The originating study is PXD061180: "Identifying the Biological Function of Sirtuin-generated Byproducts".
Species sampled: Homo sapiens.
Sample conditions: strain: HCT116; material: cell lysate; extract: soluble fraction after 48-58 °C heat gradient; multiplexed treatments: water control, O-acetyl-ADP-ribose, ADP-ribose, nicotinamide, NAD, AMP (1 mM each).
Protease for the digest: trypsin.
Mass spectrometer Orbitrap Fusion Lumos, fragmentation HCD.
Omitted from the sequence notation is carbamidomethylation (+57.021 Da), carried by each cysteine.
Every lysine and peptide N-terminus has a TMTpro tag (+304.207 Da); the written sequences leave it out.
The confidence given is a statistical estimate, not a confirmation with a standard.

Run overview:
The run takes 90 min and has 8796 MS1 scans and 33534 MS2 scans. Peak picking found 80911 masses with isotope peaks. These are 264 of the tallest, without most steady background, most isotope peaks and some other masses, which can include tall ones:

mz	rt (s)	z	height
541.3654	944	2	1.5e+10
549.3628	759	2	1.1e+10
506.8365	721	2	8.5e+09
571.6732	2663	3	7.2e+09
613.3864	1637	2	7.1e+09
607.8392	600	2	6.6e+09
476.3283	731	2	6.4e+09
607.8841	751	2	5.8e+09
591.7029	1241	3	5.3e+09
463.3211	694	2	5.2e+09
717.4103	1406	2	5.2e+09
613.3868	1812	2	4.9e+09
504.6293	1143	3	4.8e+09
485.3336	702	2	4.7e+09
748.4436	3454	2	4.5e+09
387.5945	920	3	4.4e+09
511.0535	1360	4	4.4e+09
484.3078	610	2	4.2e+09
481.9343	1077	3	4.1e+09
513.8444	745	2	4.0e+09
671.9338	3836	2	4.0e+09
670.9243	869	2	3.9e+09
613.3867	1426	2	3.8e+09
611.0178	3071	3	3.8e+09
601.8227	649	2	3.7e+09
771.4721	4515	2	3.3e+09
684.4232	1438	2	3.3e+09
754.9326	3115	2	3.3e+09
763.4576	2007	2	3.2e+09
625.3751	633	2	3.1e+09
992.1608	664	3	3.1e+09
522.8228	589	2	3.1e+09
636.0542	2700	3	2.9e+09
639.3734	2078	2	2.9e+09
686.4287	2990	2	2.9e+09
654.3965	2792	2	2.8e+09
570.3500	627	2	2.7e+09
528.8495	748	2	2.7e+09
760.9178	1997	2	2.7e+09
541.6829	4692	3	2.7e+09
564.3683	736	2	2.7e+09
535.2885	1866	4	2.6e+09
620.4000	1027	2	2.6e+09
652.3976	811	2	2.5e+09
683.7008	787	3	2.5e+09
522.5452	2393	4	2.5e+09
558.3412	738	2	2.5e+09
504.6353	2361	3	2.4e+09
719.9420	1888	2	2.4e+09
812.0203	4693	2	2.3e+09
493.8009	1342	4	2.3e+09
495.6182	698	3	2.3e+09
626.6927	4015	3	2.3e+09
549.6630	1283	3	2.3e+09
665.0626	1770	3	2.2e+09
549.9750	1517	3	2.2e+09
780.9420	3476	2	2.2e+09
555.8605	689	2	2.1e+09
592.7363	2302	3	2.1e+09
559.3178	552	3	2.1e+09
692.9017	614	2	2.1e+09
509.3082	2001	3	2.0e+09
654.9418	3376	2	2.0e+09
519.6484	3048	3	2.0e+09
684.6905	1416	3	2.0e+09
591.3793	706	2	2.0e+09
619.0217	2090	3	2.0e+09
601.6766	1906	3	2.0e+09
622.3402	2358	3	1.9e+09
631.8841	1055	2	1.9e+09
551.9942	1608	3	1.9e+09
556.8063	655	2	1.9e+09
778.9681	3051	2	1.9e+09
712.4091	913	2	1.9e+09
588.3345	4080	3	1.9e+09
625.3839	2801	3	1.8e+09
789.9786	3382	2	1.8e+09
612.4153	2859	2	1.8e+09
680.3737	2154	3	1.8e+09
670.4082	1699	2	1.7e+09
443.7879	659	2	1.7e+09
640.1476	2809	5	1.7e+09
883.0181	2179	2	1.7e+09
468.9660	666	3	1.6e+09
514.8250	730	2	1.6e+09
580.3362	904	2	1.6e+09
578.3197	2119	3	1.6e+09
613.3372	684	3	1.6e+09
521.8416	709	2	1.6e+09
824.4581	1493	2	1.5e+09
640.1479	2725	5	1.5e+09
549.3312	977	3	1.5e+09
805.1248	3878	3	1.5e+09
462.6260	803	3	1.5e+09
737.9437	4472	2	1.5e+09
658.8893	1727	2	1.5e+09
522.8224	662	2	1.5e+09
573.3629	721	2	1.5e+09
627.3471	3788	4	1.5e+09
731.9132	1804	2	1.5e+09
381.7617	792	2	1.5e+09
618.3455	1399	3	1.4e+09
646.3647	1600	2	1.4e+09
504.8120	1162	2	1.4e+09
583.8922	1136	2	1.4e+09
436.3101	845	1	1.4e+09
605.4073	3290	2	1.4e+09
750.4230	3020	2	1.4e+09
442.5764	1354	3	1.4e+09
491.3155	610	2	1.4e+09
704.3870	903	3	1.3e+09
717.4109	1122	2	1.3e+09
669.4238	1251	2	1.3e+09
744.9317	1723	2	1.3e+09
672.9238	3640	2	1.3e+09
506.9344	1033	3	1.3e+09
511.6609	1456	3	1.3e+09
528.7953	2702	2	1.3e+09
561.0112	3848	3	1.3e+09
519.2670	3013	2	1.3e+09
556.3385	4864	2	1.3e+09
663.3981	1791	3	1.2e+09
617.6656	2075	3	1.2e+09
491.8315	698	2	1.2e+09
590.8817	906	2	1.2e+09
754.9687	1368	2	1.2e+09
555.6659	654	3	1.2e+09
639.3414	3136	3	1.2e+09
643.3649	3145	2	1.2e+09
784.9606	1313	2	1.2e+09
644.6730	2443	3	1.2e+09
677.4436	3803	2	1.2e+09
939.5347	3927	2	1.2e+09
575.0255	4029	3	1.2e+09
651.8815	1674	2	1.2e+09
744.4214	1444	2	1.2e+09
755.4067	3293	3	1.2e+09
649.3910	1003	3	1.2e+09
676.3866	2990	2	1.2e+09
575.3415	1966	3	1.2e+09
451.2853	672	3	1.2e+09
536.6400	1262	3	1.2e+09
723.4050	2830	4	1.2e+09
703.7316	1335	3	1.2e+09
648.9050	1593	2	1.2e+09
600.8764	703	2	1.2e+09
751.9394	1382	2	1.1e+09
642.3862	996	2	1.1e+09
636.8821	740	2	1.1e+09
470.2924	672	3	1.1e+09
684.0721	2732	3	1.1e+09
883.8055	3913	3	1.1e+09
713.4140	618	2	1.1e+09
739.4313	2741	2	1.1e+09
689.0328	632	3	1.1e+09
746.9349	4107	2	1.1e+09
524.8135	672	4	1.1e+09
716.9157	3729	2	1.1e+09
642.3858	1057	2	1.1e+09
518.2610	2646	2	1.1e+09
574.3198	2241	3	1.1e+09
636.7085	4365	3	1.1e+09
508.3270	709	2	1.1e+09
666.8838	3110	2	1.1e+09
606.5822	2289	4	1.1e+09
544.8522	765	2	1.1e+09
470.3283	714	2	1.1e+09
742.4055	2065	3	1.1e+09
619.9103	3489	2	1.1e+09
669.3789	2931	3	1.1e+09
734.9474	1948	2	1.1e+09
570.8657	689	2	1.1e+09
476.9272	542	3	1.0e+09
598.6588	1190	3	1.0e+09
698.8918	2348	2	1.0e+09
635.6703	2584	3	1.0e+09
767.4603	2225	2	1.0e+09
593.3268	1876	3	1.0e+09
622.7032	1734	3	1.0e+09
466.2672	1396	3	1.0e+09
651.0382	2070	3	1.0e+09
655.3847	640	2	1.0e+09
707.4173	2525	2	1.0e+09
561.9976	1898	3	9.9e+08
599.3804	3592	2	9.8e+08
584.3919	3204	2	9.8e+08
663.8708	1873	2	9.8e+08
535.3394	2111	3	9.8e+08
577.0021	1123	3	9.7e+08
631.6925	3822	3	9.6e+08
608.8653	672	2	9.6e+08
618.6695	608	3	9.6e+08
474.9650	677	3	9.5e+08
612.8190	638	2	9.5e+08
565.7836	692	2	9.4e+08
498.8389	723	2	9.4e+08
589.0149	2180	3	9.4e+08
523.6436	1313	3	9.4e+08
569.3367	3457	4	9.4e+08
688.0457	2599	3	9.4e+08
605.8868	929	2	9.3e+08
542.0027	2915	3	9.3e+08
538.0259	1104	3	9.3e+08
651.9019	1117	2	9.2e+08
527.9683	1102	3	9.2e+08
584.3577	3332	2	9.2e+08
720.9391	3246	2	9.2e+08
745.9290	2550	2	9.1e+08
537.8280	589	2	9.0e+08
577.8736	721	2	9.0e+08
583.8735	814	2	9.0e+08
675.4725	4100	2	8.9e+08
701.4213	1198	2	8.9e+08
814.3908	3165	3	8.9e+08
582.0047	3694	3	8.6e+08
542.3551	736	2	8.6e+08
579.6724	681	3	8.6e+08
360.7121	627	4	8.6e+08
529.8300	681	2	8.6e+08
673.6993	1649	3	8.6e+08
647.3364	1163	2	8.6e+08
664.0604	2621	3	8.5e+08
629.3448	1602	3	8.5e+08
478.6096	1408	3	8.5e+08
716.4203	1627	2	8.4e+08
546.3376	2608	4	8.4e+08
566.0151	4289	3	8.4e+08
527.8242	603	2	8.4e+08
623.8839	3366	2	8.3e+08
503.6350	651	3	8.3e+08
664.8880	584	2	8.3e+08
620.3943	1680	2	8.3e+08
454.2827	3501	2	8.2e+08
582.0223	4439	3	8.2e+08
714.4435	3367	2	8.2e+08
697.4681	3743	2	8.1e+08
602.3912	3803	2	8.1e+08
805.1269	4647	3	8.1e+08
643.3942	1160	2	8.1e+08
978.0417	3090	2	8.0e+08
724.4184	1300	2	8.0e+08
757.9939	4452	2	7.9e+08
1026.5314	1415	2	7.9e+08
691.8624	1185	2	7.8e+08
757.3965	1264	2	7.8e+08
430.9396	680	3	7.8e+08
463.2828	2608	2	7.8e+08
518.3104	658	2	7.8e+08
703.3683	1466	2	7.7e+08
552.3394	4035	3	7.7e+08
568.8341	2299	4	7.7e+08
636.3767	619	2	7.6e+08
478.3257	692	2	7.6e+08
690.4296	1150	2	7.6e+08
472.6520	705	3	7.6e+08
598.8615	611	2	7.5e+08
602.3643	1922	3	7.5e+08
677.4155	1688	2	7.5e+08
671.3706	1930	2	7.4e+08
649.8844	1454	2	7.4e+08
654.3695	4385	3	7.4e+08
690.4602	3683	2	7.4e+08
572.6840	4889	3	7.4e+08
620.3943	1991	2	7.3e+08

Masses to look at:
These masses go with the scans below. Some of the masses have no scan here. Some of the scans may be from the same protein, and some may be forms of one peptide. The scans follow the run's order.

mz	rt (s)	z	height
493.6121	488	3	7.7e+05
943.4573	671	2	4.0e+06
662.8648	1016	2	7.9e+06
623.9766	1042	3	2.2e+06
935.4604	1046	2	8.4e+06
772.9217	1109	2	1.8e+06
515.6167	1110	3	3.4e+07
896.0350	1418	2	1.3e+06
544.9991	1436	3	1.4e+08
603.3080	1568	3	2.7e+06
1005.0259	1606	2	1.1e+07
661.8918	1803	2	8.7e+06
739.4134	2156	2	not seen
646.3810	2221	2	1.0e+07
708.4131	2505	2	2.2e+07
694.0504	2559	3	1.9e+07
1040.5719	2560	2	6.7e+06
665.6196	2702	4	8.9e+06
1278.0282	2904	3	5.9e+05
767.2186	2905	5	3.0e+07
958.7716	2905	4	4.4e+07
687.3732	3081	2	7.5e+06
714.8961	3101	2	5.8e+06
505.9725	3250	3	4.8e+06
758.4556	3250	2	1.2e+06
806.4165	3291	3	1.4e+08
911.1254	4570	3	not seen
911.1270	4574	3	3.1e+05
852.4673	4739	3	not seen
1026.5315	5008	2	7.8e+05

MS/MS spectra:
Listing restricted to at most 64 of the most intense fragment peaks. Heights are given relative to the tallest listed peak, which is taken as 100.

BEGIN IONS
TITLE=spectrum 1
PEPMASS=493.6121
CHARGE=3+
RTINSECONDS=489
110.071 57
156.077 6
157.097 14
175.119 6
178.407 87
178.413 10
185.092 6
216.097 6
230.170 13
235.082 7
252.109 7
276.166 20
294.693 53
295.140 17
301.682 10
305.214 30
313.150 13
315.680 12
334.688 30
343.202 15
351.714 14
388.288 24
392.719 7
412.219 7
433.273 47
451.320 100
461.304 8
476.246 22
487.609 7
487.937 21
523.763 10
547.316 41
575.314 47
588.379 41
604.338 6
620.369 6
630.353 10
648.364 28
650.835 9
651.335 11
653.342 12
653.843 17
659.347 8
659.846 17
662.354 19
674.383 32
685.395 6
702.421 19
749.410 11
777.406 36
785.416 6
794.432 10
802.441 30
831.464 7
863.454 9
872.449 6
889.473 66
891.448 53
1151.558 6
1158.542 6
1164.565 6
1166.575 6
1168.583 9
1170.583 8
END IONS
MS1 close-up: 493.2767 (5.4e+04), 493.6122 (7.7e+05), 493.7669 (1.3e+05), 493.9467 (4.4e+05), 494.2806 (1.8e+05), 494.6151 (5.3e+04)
Explained peaks: {"imm H": 110.071, "NT internal": 216.097, "NH internal": 252.109, "y2++": 294.693, "tag ion": 305.214, "y3-NH3++": 343.202, "y3++": 351.714, "b1": 433.273, "y1": 451.320, "parent-H2O+++": 487.609, "parent-NH3+++": 487.937, "b2": 547.316, "y2": 588.379, "a3": 620.369, "b3-H2O": 630.353, "b3": 648.364, "y3-NH3": 685.395, "y3": 702.421, "a4": 749.410, "b4": 777.406, "y4": 831.464, "a5": 863.454, "b5": 891.448}
Leading candidate: QNTENHK
Confidence: almost certain
Also possible: none close
From: Rho GTPase-activating protein 18 (ARHGAP18, Q8N392)

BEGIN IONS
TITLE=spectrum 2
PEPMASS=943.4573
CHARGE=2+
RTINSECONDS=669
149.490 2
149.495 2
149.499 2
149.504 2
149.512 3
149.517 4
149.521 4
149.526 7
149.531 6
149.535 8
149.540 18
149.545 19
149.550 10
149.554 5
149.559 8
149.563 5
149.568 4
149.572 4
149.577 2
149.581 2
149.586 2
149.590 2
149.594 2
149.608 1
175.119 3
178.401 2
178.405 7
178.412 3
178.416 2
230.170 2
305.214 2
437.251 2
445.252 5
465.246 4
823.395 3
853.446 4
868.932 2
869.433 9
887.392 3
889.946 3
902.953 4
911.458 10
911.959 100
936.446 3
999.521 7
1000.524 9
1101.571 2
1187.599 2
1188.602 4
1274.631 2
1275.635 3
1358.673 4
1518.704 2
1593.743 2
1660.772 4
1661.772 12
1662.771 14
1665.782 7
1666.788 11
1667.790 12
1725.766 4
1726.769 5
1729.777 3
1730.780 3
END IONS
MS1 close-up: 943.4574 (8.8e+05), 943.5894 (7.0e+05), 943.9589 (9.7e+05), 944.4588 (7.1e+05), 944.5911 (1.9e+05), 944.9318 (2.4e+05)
Explained peaks: {"y1": 175.119, "tag ion": 305.214, "a1": 437.251, "y4": 445.252, "b1": 465.246, "b5-CH4SO": 823.395, "b5": 887.392, "parent-CH4SO++": 911.458, "y10": 999.521, "y10 M+1": 1000.524, "y12": 1187.599, "y13": 1274.631, "y13 M+1": 1275.635}
Leading candidate: CM[Oxidation]SSTPAGSIEAQAR
Confidence: highly likely
Also possible: none close
From: Inactive tyrosine-protein kinase 7 (PTK7, Q13308)

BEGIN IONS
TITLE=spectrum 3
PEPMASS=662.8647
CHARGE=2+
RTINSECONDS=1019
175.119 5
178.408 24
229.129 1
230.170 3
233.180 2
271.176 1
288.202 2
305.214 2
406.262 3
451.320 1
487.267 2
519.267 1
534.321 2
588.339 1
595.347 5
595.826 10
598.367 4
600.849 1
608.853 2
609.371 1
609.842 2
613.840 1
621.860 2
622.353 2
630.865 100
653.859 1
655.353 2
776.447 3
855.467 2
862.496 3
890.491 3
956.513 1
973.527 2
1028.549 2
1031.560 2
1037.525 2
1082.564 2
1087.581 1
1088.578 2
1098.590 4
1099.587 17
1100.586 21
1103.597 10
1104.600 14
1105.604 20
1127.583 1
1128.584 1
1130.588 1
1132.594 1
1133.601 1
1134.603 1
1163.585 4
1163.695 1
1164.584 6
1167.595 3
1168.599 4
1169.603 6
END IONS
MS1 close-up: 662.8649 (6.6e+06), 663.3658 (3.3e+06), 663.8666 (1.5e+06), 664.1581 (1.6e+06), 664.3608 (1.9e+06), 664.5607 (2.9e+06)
Explained peaks: {"y1": 175.119, "y2-NH3": 271.176, "y2": 288.202, "tag ion": 305.214, "b1": 406.262, "b2": 534.321, "y5-CH4SO": 598.367, "parent-CH4SO++": 630.865, "parent-H2O++": 653.859, "b4": 776.447, "y7-CH4SO": 855.467, "a5": 862.496, "b5": 890.491, "b6-CH4SO": 973.527, "b6": 1037.525, "b7-H2O": 1132.594, "b7-H2O M+1": 1133.601, "b7-H2O M+2": 1134.603}
Leading candidate: TQELNM[Oxidation]LR
Confidence: highly likely
Also possible: none close
From: GRIP1-associated protein 1 (GRIPAP1, Q4V328)

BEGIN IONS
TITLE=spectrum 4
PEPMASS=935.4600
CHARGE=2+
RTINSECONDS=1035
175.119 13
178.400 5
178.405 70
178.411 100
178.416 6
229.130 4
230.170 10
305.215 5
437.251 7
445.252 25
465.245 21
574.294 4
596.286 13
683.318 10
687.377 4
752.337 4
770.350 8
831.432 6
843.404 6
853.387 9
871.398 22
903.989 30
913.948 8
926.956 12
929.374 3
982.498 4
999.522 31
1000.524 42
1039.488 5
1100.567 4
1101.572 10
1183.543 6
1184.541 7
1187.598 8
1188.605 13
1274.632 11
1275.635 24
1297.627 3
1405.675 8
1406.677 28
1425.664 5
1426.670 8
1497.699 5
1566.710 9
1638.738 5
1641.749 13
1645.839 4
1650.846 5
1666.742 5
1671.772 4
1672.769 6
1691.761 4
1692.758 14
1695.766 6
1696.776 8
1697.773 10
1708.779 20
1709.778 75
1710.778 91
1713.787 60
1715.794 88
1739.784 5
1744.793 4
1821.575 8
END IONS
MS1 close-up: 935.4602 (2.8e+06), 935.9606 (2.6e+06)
Compared with scan 2, the neutral mass is about 15.99 Da lighter. Recurring here: scan 2's b1, y1, y4, y10, y12 and y13. Moved by the same mass: that scan's b5 to 871.398.
Explained peaks: {"y1": 175.119, "y2-NH3": 229.130, "tag ion": 305.215, "a1": 437.251, "y4": 445.252, "b1": 465.245, "y5": 574.294, "b2": 596.286, "b3": 683.318, "y6": 687.377, "b4-H2O": 752.337, "b4": 770.350, "y8": 831.432, "a5": 843.404, "b5-H2O": 853.387, "b5": 871.398, "y10-NH3": 982.498, "y10": 999.522, "b7": 1039.488, "y11": 1100.567, "b9": 1183.543, "b9 M+1": 1184.541, "y12": 1187.598, "y13": 1274.632, "y14": 1405.675, "b11": 1425.664, "b11 M+1": 1426.670}
Leading candidate: CMSSTPAGSIEAQAR
Confidence: almost certain
Also possible: none close
From: Inactive tyrosine-protein kinase 7 (PTK7, Q13308)

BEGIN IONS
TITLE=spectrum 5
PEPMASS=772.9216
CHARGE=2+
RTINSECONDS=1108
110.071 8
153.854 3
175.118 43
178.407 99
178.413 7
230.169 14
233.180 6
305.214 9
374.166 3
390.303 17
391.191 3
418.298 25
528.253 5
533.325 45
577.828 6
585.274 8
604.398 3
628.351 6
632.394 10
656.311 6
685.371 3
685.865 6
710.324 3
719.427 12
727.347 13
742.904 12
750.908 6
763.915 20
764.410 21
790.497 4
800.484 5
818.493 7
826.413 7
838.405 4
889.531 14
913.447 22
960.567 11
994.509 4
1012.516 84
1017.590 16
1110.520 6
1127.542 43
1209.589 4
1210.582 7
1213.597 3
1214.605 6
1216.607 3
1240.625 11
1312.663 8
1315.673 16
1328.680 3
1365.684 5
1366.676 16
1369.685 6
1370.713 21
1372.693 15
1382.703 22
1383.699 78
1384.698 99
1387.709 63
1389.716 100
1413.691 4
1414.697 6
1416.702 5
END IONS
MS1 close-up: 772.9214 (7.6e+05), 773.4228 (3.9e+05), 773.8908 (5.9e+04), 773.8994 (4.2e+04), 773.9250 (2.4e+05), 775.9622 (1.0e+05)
Explained peaks: {"imm H": 110.071, "y1": 175.118, "tag ion": 305.214, "y3-NH3": 374.166, "a1": 390.303, "y3": 391.191, "b1": 418.298, "y4": 528.253, "b2": 533.325, "b9++": 577.828, "y5": 585.274, "a3": 604.398, "b10++": 628.351, "b3": 632.394, "y6": 656.311, "b11++": 685.865, "y7-NH3": 710.324, "b4": 719.427, "y7": 727.347, "parent-H2O++": 763.915, "parent-NH3++": 764.410, "a5": 790.497, "b5-H2O": 800.484, "b5": 818.493, "y8": 826.413, "b6": 889.531, "y9": 913.447, "b7": 960.567, "y10-H2O": 994.509, "y10": 1012.516, "b8": 1017.590, "y11-NH3": 1110.520, "y11": 1127.542, "b11": 1370.713}
Leading candidate: IDVSVAAGHTDR
Confidence: almost certain
Also possible: none close
From: GRIP1-associated protein 1 (GRIPAP1, Q4V328)

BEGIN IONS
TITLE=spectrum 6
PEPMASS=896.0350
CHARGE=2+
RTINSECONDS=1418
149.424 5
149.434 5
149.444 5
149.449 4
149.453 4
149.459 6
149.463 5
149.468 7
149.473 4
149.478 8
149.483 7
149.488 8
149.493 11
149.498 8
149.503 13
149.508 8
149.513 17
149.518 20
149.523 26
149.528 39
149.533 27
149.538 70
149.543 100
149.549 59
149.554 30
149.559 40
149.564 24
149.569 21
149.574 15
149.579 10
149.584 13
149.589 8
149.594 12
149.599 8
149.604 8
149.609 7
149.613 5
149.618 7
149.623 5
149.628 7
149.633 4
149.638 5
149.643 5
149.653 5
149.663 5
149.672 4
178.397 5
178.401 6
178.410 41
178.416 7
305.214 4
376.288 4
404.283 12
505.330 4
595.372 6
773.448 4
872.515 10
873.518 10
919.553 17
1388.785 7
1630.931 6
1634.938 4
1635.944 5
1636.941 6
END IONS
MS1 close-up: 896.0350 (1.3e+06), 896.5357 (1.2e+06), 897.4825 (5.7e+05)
Explained peaks: {"tag ion": 305.214, "a1": 376.288, "b1": 404.283, "b2": 505.330, "y3": 595.372, "b6": 773.448, "b7": 872.515, "b7 M+1": 873.518, "y6": 919.553}
Leading candidate: VTGPGGVPVQGSK
Confidence: about even
Also possible: none close
From: Y-box-binding protein 1 (YBX1, P67809), if the peptide is right

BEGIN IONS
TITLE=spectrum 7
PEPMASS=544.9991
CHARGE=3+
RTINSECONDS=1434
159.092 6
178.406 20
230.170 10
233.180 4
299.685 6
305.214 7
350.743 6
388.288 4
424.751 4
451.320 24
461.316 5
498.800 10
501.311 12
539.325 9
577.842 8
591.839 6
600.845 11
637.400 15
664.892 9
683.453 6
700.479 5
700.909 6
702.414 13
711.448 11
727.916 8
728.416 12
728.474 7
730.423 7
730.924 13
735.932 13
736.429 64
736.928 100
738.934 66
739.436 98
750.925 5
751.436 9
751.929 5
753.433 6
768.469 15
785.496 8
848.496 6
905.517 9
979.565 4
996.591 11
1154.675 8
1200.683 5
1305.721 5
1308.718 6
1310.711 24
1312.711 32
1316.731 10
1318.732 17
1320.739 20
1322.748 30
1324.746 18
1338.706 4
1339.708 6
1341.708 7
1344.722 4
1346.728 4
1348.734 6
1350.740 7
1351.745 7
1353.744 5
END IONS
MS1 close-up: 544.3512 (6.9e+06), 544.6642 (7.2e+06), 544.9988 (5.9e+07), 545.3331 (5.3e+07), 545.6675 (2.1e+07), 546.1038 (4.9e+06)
Explained peaks: {"imm W": 159.092, "b3-NH3++": 299.685, "tag ion": 305.214, "y4++": 424.751, "y1": 451.320, "b1": 461.316, "b7++": 498.800, "b2-NH3": 501.311, "parent-NH3+++": 539.325, "b8++": 591.839, "y2": 637.400, "a4": 700.479, "b4-NH3": 711.448, "b4": 728.474, "y3": 751.436, "b5-NH3": 768.469, "b5": 785.496, "y4": 848.496, "y5": 905.517, "b7-NH3": 979.565, "b7": 996.591}
Leading candidate: RGPLGPNWK
Confidence: almost certain
Also possible: none close
From: Phosphatidylinositol transfer protein beta isoform (PITPNB, P48739) (or a close relative)

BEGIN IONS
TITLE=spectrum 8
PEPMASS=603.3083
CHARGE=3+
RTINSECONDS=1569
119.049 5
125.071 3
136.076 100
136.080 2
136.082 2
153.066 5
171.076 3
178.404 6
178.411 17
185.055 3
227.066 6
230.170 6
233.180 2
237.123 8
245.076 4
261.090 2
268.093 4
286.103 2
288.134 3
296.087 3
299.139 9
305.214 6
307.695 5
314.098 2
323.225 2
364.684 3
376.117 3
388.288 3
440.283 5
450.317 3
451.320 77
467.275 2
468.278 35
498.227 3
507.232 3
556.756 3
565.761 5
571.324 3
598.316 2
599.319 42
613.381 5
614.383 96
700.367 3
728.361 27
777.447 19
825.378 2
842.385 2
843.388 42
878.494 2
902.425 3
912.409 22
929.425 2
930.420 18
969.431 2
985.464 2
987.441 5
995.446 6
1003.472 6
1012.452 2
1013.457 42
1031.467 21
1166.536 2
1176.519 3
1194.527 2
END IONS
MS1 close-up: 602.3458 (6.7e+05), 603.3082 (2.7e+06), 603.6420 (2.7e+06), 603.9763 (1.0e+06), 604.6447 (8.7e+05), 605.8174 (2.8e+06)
Explained peaks: {"imm Y": 136.076, "ED-H2O internal": 227.066, "ED internal": 245.076, "ME internal": 261.090, "tag ion": 305.214, "y2++": 307.695, "MED internal": 376.117, "a1": 440.283, "y1": 451.320, "b1": 468.278, "a2": 571.324, "b2": 599.319, "y2": 614.383, "a3": 700.367, "b3": 728.361, "y3": 777.447, "b4-H2O": 825.378, "b4": 843.388, "y4": 878.494, "a5": 902.425, "b5-H2O": 912.409, "b5": 930.420, "a6": 1003.472, "b6-H2O": 1013.457, "b6": 1031.467, "a7": 1166.536, "b7-H2O": 1176.519, "b7": 1194.527}
Leading candidate: YMEDSTYYK
Confidence: almost certain
Also possible: none close
From: Focal adhesion kinase 1 (PTK2, Q05397)

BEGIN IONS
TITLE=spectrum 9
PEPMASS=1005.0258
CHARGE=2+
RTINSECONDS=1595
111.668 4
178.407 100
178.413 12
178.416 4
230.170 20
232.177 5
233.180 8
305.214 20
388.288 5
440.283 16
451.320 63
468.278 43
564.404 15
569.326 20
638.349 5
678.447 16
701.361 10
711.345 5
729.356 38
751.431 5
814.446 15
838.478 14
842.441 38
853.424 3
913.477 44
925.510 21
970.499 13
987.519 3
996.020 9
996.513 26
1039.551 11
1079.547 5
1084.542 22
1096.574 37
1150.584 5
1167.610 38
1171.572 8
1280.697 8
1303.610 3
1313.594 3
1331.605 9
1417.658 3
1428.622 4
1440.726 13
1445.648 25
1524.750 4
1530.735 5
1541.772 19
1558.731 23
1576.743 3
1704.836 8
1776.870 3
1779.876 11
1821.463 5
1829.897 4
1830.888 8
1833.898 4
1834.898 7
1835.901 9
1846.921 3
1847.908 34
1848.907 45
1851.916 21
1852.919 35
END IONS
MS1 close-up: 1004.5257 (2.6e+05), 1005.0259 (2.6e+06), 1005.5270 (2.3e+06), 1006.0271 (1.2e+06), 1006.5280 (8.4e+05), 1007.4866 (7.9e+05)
Explained peaks: {"tag ion": 305.214, "a1": 440.283, "y1": 451.320, "b1": 468.278, "y2": 564.404, "b2": 569.326, "y3": 678.447, "a3": 701.361, "b3-H2O": 711.345, "b3": 729.356, "a4": 814.446, "y4": 838.478, "b4": 842.441, "b5": 913.477, "y5": 925.510, "b6": 970.499, "parent-H2O++": 996.020, "parent-NH3++": 996.513, "y6": 1039.551, "y7-NH3": 1079.547, "b7": 1084.542, "y7": 1096.574, "y8-NH3": 1150.584, "y8": 1167.610, "b8": 1171.572, "y9": 1280.697, "a9": 1303.610, "b9-H2O": 1313.594, "b9": 1331.605, "a10": 1417.658, "b10-NH3": 1428.622, "y10": 1440.726, "b10": 1445.648, "y11-NH3": 1524.750, "a11": 1530.735, "y11": 1541.772, "b11": 1558.731}
Leading candidate: YTCIAGNSCNIK
Confidence: almost certain
Also possible: none close
From: Inactive tyrosine-protein kinase 7 (PTK7, Q13308)

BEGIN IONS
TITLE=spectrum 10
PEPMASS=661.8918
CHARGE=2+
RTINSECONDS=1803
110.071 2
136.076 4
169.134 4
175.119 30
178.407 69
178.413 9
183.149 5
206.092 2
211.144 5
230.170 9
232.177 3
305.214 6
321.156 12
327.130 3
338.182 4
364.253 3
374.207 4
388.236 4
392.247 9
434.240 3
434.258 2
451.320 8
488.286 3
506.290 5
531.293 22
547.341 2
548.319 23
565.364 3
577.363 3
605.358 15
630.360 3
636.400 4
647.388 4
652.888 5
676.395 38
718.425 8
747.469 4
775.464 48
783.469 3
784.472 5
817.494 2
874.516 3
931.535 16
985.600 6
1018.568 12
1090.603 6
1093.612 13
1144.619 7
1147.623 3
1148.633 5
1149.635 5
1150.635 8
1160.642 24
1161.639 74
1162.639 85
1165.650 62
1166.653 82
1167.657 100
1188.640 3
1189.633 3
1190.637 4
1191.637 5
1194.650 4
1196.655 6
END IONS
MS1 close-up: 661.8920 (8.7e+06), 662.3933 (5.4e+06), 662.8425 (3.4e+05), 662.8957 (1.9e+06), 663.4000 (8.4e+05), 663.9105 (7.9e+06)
Explained peaks: {"imm Y": 136.076, "y1": 175.119, "tag ion": 305.214, "y2-NH3": 321.156, "y2": 338.182, "a1": 364.253, "PLY internal": 374.207, "b1": 392.247, "y3-NH3": 434.240, "b3": 506.290, "y4-NH3": 531.293, "y4": 548.319, "a4": 577.363, "b4": 605.358, "y5-NH3": 630.360, "y5": 647.388, "parent-H2O++": 652.888, "b5": 676.395, "y6": 718.425, "a6": 747.469, "b6": 775.464, "y7": 817.494, "y8": 874.516, "y9": 931.535, "b8": 985.600}
Leading candidate: SGGVAVPLYR
Confidence: almost certain
Also possible: none close
From: Malonate--CoA ligase ACSF3, mitochondrial (ACSF3, Q4G176)

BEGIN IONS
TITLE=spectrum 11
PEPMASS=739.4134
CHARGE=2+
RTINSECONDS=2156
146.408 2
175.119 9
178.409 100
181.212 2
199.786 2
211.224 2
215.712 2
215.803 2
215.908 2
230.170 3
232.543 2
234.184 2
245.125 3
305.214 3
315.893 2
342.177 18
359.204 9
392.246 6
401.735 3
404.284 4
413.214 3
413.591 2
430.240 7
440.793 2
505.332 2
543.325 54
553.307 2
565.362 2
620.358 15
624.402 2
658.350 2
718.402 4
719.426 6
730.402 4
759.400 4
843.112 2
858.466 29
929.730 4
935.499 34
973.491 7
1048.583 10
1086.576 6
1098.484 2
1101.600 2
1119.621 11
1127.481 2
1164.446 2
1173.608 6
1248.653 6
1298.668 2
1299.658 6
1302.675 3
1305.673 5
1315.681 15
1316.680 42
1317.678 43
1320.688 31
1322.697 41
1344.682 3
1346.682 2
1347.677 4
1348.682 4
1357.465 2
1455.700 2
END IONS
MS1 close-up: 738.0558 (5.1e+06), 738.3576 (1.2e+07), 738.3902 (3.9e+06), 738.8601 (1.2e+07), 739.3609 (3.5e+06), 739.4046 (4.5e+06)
Explained peaks: {"y1": 175.119, "y2-NH3": 245.125, "tag ion": 305.214, "y3-NH3": 342.177, "y3": 359.204, "b1": 392.246, "y4-NH3": 413.214, "y4": 430.240, "b2": 505.332, "y5": 543.325, "b3": 620.358, "y6": 658.350, "b4": 719.426, "parent-H2O++": 730.402, "y7": 759.400, "y8": 858.466, "b6": 935.499, "y9": 973.491, "b7": 1048.583, "y10": 1086.576, "b8": 1119.621}
Leading candidate: SLDVTDIAPSR
Confidence: almost certain
Also possible: none close
From: DNA repair protein XRCC4 (XRCC4, Q13426)

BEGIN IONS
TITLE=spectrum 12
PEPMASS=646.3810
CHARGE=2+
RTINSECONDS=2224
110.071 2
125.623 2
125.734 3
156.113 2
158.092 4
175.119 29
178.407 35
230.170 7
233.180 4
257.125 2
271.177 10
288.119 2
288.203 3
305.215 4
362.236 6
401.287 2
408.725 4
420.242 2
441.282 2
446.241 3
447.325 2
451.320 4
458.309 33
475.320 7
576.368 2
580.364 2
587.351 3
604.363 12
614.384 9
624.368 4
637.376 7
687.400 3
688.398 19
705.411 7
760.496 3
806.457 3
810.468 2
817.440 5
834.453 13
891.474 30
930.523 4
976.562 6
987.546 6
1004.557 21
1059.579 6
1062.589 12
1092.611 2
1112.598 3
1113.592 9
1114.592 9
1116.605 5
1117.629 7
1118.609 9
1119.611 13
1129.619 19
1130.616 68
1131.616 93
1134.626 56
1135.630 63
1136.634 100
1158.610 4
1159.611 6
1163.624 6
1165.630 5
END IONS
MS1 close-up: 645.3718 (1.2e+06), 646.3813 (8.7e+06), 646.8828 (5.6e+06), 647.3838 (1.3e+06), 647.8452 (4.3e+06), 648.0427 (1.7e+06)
Explained peaks: {"y1-NH3": 158.092, "y1": 175.119, "y2-NH3": 271.177, "TEG internal": 288.119, "y2": 288.203, "tag ion": 305.215, "b1": 362.236, "y3": 401.287, "y4-NH3": 441.282, "a2": 447.325, "y4": 458.309, "b2": 475.320, "a3": 576.368, "y5": 587.351, "b3": 604.363, "parent-H2O++": 637.376, "b4-H2O": 687.400, "y6": 688.398, "b4": 705.411, "a5": 806.457, "y7": 817.440, "b5": 834.453, "b6": 891.474, "y8": 930.523, "a7": 976.562, "b7": 1004.557}
Leading candidate: GLETEGLLR
Confidence: almost certain
Also possible: none close
From: Rho GTPase-activating protein 18 (ARHGAP18, Q8N392)

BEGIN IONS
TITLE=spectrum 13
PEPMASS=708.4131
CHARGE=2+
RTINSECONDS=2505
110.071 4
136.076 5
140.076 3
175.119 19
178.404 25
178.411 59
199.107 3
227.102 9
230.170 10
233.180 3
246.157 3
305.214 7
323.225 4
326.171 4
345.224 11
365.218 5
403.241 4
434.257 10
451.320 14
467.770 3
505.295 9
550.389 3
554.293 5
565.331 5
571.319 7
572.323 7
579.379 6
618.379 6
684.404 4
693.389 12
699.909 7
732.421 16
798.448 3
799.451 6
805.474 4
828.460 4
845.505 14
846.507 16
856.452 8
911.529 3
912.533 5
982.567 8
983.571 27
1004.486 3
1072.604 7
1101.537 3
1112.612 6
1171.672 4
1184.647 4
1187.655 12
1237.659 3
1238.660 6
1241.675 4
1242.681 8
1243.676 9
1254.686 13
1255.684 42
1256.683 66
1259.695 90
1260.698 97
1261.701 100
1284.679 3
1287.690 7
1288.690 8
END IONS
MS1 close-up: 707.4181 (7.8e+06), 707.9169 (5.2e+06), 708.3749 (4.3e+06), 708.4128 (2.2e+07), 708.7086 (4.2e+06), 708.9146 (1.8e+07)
Explained peaks: {"y1": 175.119, "y2": 246.157, "tag ion": 305.214, "y3": 345.224, "b1": 434.257, "b2": 505.295, "y5-NH3": 554.293, "y5": 571.319, "b3": 618.379, "y6": 684.404, "b4": 732.421, "y7": 798.448, "b5": 845.505, "b5 M+1": 846.507, "y8": 911.529, "y9": 982.567}
Leading candidate: EALNLPEVAR
Confidence: highly likely
Also possible: none close
From: UDP-glucose 6-dehydrogenase (UGDH, O60701)

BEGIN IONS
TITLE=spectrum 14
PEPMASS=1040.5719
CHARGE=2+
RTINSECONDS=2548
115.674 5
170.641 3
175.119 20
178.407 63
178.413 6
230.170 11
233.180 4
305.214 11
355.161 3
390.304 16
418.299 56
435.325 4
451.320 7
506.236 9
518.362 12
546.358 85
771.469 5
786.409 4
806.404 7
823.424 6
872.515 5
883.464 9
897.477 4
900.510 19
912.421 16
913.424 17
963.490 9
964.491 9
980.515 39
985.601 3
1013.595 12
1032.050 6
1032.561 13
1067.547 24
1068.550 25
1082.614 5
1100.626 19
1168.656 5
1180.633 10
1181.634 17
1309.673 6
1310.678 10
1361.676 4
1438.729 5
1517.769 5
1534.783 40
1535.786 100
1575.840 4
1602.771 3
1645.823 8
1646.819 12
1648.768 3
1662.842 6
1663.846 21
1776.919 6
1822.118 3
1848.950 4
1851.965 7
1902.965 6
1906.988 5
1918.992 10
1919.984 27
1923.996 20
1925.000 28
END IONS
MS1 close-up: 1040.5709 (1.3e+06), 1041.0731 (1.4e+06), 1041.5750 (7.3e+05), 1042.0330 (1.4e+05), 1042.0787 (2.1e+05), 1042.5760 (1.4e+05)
Explained peaks: {"y1": 175.119, "tag ion": 305.214, "PQE internal": 355.161, "a1": 390.304, "b1": 418.299, "a2": 518.362, "b2": 546.358, "b4": 771.469, "y7": 786.409, "a5": 872.515, "y8": 883.464, "b5": 900.510, "y9-NH3": 963.490, "y9-NH3 M+1": 964.491, "y9": 980.515, "a6": 985.601, "b6": 1013.595, "parent-NH3++": 1032.050, "y10": 1067.547, "y10 M+1": 1068.550, "b7-H2O": 1082.614, "b7": 1100.626, "y11": 1180.633, "y12": 1309.673, "y14-NH3": 1517.769, "y14": 1534.783, "y15-NH3": 1645.823, "y15-NH3 M+1": 1646.819, "y15": 1662.842}
Leading candidate: LQPQEISPPPTANLDR
Confidence: almost certain
Also possible: none close
From: Focal adhesion kinase 1 (PTK2, Q05397)

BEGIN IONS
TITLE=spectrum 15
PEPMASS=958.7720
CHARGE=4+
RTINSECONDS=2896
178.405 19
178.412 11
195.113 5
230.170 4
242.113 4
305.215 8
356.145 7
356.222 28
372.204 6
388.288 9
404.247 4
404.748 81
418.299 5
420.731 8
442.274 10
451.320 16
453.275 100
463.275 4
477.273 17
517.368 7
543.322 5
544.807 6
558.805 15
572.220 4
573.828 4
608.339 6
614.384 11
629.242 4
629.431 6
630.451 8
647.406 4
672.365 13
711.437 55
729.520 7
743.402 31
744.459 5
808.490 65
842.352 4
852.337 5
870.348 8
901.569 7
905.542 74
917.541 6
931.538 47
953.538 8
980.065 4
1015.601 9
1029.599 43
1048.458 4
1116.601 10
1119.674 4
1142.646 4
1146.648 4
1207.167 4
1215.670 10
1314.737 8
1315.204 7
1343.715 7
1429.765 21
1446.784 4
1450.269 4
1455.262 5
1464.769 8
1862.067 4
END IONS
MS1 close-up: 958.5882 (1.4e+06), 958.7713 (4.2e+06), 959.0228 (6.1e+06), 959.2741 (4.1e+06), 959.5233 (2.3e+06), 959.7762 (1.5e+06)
Explained peaks: {"PP internal": 195.113, "PGS internal": 242.113, "tag ion": 305.215, "PEE internal": 356.145, "y3++": 356.222, "b4++": 372.204, "y4++": 404.748, "b5++": 420.731, "b1": 442.274, "y1": 451.320, "y5++": 453.275, "b6++": 477.273, "b2": 543.322, "b7++": 558.805, "PEESE internal": 572.220, "y8++": 573.828, "b8++": 608.339, "y2": 614.384, "PEESEG internal": 629.242, "KPV internal": 629.431, "VDK internal": 647.406, "b3": 672.365, "y3": 711.437, "b4": 743.402, "VDKP internal": 744.459, "y4": 808.490, "y5": 905.542, "b11++": 931.538, "b6": 953.538, "b12++": 980.065, "b13++": 1029.599, "b7": 1116.601, "b15++": 1142.646, "y8": 1146.648, "b16++": 1207.167, "b8": 1215.670, "b9": 1314.737, "b18++": 1315.204, "b19++": 1343.715, "b10": 1429.765, "b22-H2O++": 1455.262, "b11": 1862.067}
Leading candidate: HTEAPLYVVDKPVPEESEGPGSPPPYK
Confidence: almost certain
Also possible: none close
From: Inactive tyrosine-protein kinase 7 (PTK7, Q13308)

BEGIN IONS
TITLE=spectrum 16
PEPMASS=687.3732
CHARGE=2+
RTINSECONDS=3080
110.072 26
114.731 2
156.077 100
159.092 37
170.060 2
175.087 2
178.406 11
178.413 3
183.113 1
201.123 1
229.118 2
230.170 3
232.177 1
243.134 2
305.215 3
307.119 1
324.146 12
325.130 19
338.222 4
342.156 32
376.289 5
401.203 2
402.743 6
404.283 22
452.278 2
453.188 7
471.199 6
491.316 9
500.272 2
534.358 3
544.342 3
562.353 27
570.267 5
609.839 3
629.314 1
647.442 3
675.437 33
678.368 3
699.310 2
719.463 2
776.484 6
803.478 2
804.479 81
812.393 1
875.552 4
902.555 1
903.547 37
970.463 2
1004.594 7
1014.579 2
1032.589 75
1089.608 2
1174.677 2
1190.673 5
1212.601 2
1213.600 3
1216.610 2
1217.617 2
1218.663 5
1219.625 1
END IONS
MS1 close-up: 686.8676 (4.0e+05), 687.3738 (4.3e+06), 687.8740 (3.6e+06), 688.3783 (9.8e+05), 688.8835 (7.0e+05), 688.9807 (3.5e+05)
Explained peaks: {"imm H": 110.072, "y1": 156.077, "imm W": 159.092, "EV-CO internal": 201.123, "EV internal": 229.118, "LE internal": 243.134, "tag ion": 305.215, "y2-H2O": 324.146, "y2": 342.156, "a1": 376.289, "SALE internal": 401.203, "b1": 404.283, "y3-H2O": 453.188, "y3": 471.199, "b2": 491.316, "a3": 534.358, "b3-H2O": 544.342, "b3": 562.353, "y4": 570.267, "a4": 647.442, "b4": 675.437, "parent-H2O++": 678.368, "y5": 699.310, "a5": 776.484, "b5": 804.479, "y6": 812.393, "a6": 875.552, "b6": 903.547, "y8": 970.463, "a7": 1004.594, "b7-H2O": 1014.579, "b7": 1032.589, "a8": 1190.673, "b8": 1218.663}
Leading candidate: VSALEVEWH
Confidence: almost certain
Also possible: none close
From: Malonate--CoA ligase ACSF3, mitochondrial (ACSF3, Q4G176)

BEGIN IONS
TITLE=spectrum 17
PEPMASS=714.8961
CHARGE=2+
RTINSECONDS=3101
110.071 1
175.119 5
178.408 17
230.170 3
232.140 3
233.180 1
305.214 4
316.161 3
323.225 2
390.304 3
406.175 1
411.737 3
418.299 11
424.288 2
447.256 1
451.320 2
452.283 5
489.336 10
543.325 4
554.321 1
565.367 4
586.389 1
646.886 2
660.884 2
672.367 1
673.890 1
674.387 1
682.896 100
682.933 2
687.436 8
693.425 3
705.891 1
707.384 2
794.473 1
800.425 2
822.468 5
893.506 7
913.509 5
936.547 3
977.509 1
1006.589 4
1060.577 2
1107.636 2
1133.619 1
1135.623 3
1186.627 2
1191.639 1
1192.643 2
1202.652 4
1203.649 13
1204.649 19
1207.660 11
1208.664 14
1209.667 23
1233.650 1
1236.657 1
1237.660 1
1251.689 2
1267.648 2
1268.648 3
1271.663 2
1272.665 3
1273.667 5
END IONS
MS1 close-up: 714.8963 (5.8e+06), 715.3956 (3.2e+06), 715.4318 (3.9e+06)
Explained peaks: {"y1": 175.119, "tag ion": 305.214, "y3-NH3": 406.175, "a1": 424.288, "b1": 452.283, "y5-CH4SO": 543.325, "b2": 565.367, "y6-CH4SO": 672.367, "parent-CH4SO++": 682.896, "b3": 693.425, "parent-H2O++": 705.891, "a4": 794.473, "y7-CH4SO": 800.425, "b4": 822.468, "b5": 893.506, "y8-CH4SO": 913.509, "y8": 977.509, "b6": 1006.589, "b7": 1107.636, "b8-H2O": 1236.657, "b8-H2O M+1": 1237.660}
Leading candidate: FLQEALTM[Oxidation]R
Confidence: highly likely
Also possible: none close
From: Focal adhesion kinase 1 (PTK2, Q05397)

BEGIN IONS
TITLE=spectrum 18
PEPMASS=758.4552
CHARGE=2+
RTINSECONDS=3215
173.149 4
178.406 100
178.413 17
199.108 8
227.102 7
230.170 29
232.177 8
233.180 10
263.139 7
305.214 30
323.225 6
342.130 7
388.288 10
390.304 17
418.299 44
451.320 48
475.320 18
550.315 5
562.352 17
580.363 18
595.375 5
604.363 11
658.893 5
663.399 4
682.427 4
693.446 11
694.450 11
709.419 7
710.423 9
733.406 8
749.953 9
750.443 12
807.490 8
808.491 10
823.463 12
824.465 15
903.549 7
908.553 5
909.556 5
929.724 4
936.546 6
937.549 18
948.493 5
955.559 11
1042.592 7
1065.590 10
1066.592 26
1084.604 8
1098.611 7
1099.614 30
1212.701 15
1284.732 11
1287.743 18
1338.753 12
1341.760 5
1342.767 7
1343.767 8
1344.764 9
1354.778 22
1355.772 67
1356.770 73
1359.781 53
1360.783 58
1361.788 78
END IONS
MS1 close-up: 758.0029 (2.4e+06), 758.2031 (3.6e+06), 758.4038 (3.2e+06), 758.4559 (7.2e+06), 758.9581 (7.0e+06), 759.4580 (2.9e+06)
Explained peaks: {"tag ion": 305.214, "a1": 390.304, "b1": 418.299, "y1": 451.320, "b2": 475.320, "b3": 562.352, "y2": 580.363, "y3": 693.446, "b4": 709.419, "y4": 807.490, "b5": 823.463, "a6": 908.553, "a6 M+1": 909.556, "b6": 936.546, "b7": 1065.590, "y7": 1098.611}
Leading candidate: LGSFNLEK
Confidence: almost certain
Also possible: none close
From: DNA repair protein XRCC4 (XRCC4, Q13426)

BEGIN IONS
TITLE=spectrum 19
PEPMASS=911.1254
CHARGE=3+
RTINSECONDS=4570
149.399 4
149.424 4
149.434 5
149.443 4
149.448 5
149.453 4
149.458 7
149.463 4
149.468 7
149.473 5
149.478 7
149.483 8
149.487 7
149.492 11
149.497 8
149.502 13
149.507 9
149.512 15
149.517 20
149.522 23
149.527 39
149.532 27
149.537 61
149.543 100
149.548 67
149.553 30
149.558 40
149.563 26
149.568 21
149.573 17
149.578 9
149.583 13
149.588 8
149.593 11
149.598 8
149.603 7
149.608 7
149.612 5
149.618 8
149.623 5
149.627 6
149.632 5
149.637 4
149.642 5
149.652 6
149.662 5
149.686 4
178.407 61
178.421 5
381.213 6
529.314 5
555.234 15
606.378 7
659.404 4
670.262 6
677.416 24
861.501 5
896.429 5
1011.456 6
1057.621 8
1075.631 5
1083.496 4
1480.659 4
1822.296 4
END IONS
Explained peaks: {"y4": 555.234, "b3": 606.378, "b4-H2O": 659.404, "y5": 670.262, "b4": 677.416, "b6": 861.501, "y7": 896.429, "y8": 1011.456, "b8-H2O": 1057.621, "b8": 1075.631}
Leading candidate: TVTAPSLTIAENM[Oxidation]ADLIDGYCR
Confidence: highly likely
Also possible: none close
From: Focal adhesion kinase 1 (PTK2, Q05397)

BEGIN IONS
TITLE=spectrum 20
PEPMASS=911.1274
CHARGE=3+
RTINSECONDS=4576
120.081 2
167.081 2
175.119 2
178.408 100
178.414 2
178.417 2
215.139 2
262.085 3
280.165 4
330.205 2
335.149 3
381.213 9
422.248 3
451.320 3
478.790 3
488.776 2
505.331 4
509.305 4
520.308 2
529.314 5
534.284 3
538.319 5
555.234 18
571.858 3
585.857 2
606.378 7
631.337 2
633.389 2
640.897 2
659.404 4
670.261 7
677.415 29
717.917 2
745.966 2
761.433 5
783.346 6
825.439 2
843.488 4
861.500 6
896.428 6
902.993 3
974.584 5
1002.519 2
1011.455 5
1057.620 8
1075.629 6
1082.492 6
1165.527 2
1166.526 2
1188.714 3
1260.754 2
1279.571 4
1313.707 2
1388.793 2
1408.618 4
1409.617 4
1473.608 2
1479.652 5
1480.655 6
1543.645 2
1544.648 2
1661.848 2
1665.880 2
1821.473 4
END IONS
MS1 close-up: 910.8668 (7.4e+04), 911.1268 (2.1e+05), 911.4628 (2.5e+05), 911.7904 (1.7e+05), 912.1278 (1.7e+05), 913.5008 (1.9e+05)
The same precursor as scan 19 and at about the same time. Shared peaks include scan 19's b3, b4, b6, b8, y4, y5, y7 and y8.
Explained peaks: {"y1": 175.119, "y2": 335.149, "b2": 505.331, "y4": 555.234, "b3": 606.378, "b4-H2O": 659.404, "y5": 670.261, "b4": 677.415, "y6": 783.346, "b6-H2O": 843.488, "b6": 861.500, "y7": 896.428, "b7": 974.584, "y8": 1011.455, "b8-H2O": 1057.620, "b8": 1075.629, "y9": 1082.492, "y10-CH4SO": 1165.527, "y10-CH4SO M+1": 1166.526, "b9": 1188.714, "y11-CH4SO": 1279.571, "b11": 1388.793, "y12-CH4SO": 1408.618, "y12-CH4SO M+1": 1409.617, "y13-CH4SO": 1479.652, "y13-CH4SO M+1": 1480.655, "y13": 1543.645, "y13 M+1": 1544.648}
Leading candidate: TVTAPSLTIAENM[Oxidation]ADLIDGYCR
Confidence: almost certain
Also possible: none close
From: Focal adhesion kinase 1 (PTK2, Q05397)

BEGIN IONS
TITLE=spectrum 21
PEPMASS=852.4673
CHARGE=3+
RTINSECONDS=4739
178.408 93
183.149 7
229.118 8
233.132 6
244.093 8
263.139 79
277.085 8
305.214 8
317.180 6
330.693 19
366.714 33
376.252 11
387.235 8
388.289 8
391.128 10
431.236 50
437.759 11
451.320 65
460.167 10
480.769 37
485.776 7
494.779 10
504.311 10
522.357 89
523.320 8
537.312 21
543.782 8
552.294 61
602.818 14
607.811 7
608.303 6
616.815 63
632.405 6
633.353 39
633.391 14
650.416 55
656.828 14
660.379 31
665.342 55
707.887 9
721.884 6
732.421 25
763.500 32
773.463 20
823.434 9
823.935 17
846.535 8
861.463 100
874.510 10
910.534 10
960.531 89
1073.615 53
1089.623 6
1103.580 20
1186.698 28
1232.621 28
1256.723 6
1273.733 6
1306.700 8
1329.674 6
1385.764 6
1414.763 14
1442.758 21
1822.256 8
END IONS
Explained peaks: {"EV internal": 229.118, "EN internal": 244.093, "EM[Oxidation] internal": 277.085, "tag ion": 305.214, "b1": 376.252, "NEM[Oxidation] internal": 391.128, "y1": 451.320, "SENE internal": 460.167, "b2": 504.311, "y2": 522.357, "y3-H2O": 632.405, "b3": 633.353, "y3-NH3": 633.391, "y3": 650.416, "b4": 732.421, "y4": 763.500, "y5-CH4SO": 846.535, "b5": 861.463, "y5": 910.534, "b6": 960.531, "b7": 1073.615, "y7-CH4SO": 1089.623, "b8": 1186.698, "b9": 1273.733}
Leading candidate: AQEVEVLLSENEM[Oxidation]LQAK
Confidence: almost certain
Also possible: none close
From: GRIP1-associated protein 1 (GRIPAP1, Q4V328)

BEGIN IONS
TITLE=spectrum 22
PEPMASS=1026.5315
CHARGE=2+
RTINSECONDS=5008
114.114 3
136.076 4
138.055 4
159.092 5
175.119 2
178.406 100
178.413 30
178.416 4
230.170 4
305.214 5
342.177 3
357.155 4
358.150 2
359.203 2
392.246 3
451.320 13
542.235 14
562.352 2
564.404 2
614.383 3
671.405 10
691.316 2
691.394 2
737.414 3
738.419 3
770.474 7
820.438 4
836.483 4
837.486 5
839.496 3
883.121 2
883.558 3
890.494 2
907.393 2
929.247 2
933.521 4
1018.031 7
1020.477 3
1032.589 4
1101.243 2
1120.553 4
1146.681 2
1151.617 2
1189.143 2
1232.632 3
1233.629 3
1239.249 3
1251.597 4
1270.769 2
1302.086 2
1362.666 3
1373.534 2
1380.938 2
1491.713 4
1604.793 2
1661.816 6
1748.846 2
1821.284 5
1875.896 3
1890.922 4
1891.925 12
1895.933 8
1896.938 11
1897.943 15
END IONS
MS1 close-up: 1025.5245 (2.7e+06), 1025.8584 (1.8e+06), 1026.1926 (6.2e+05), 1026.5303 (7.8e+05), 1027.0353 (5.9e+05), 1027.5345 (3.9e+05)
Explained peaks: {"y1": 175.119, "tag ion": 305.214, "y3-NH3": 342.177, "y3": 359.203, "b1": 392.246, "b3": 562.352, "y6": 691.316, "b4": 691.394, "b5": 820.438, "y8": 907.393, "b6": 933.521, "y9": 1020.477, "b7": 1032.589, "y11": 1232.632, "y11 M+1": 1233.629}
Leading candidate: SGLEELVLSEMNSPSR
Confidence: highly likely
Also possible: none close
From: GRIP1-associated protein 1 (GRIPAP1, Q4V328)

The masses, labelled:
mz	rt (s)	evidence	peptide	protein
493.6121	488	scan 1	QNTENHK	ARHGAP18
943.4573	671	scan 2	CM[Oxidation]SSTPAGSIEAQAR	PTK7
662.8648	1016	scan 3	TQELNM[Oxidation]LR	GRIPAP1
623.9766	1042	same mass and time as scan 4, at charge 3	CMSSTPAGSIEAQAR	PTK7
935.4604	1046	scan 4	CMSSTPAGSIEAQAR	PTK7
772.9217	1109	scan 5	IDVSVAAGHTDR	GRIPAP1
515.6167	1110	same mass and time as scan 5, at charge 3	IDVSVAAGHTDR	GRIPAP1
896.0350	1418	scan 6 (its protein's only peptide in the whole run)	VTGPGGVPVQGSK (uncertain)	YBX1, if the peptide is right (rests on one peptide)
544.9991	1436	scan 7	RGPLGPNWK	PITPNB (or a close relative)
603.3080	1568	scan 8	YMEDSTYYK	PTK2
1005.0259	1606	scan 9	YTCIAGNSCNIK	PTK7
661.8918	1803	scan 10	SGGVAVPLYR	ACSF3
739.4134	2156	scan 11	SLDVTDIAPSR	XRCC4
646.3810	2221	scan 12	GLETEGLLR	ARHGAP18
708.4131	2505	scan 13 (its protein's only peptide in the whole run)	EALNLPEVAR	UGDH (rests on one peptide)
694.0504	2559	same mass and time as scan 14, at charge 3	LQPQEISPPPTANLDR	PTK2
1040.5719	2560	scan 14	LQPQEISPPPTANLDR	PTK2
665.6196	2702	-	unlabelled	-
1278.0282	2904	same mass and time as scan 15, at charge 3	HTEAPLYVVDKPVPEESEGPGSPPPYK	PTK7
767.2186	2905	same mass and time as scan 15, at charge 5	HTEAPLYVVDKPVPEESEGPGSPPPYK	PTK7
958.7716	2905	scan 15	HTEAPLYVVDKPVPEESEGPGSPPPYK	PTK7
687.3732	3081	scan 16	VSALEVEWH	ACSF3
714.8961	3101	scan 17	FLQEALTM[Oxidation]R	PTK2
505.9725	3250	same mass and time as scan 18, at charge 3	LGSFNLEK	XRCC4
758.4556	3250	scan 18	LGSFNLEK	XRCC4
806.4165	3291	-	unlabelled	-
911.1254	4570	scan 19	TVTAPSLTIAENM[Oxidation]ADLIDGYCR	PTK2
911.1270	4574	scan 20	TVTAPSLTIAENM[Oxidation]ADLIDGYCR	PTK2
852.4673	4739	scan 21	AQEVEVLLSENEM[Oxidation]LQAK	GRIPAP1
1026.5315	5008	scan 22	SGLEELVLSEMNSPSR	GRIPAP1

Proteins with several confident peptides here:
- Scans 1 and 12: 2 peptides of Rho GTPase-activating protein 18 (ARHGAP18, Q8N392). These scans cover residues 357-365 and 536-542 of its 663 residues.
- Scans 2, 4, 9 and 15: 3 peptides of Inactive tyrosine-protein kinase 7 (PTK7, Q13308). These scans cover residues 481-495 and 662-700 of its 1070 residues.
- Scans 3, 5, 21 and 22: 4 peptides of GRIP1-associated protein 1 (GRIPAP1, Q4V328). These scans cover residues 65-81, 353-360, 643-658 and 759-770 of its 841 residues.
- Scans 8, 14, 17, 19 and 20: 4 peptides of Focal adhesion kinase 1 (PTK2, Q05397). These scans cover residues 328-349, 468-476, 570-578 and 904-919 of its 1052 residues.
- Scans 10 and 16: 2 peptides of Malonate--CoA ligase ACSF3, mitochondrial (ACSF3, Q4G176). These scans cover residues 118-127 and 484-492 of its 576 residues.
- Scans 11 and 18: 2 peptides of DNA repair protein XRCC4 (XRCC4, Q13426). These scans cover residues 108-115 and 260-270 of its 336 residues.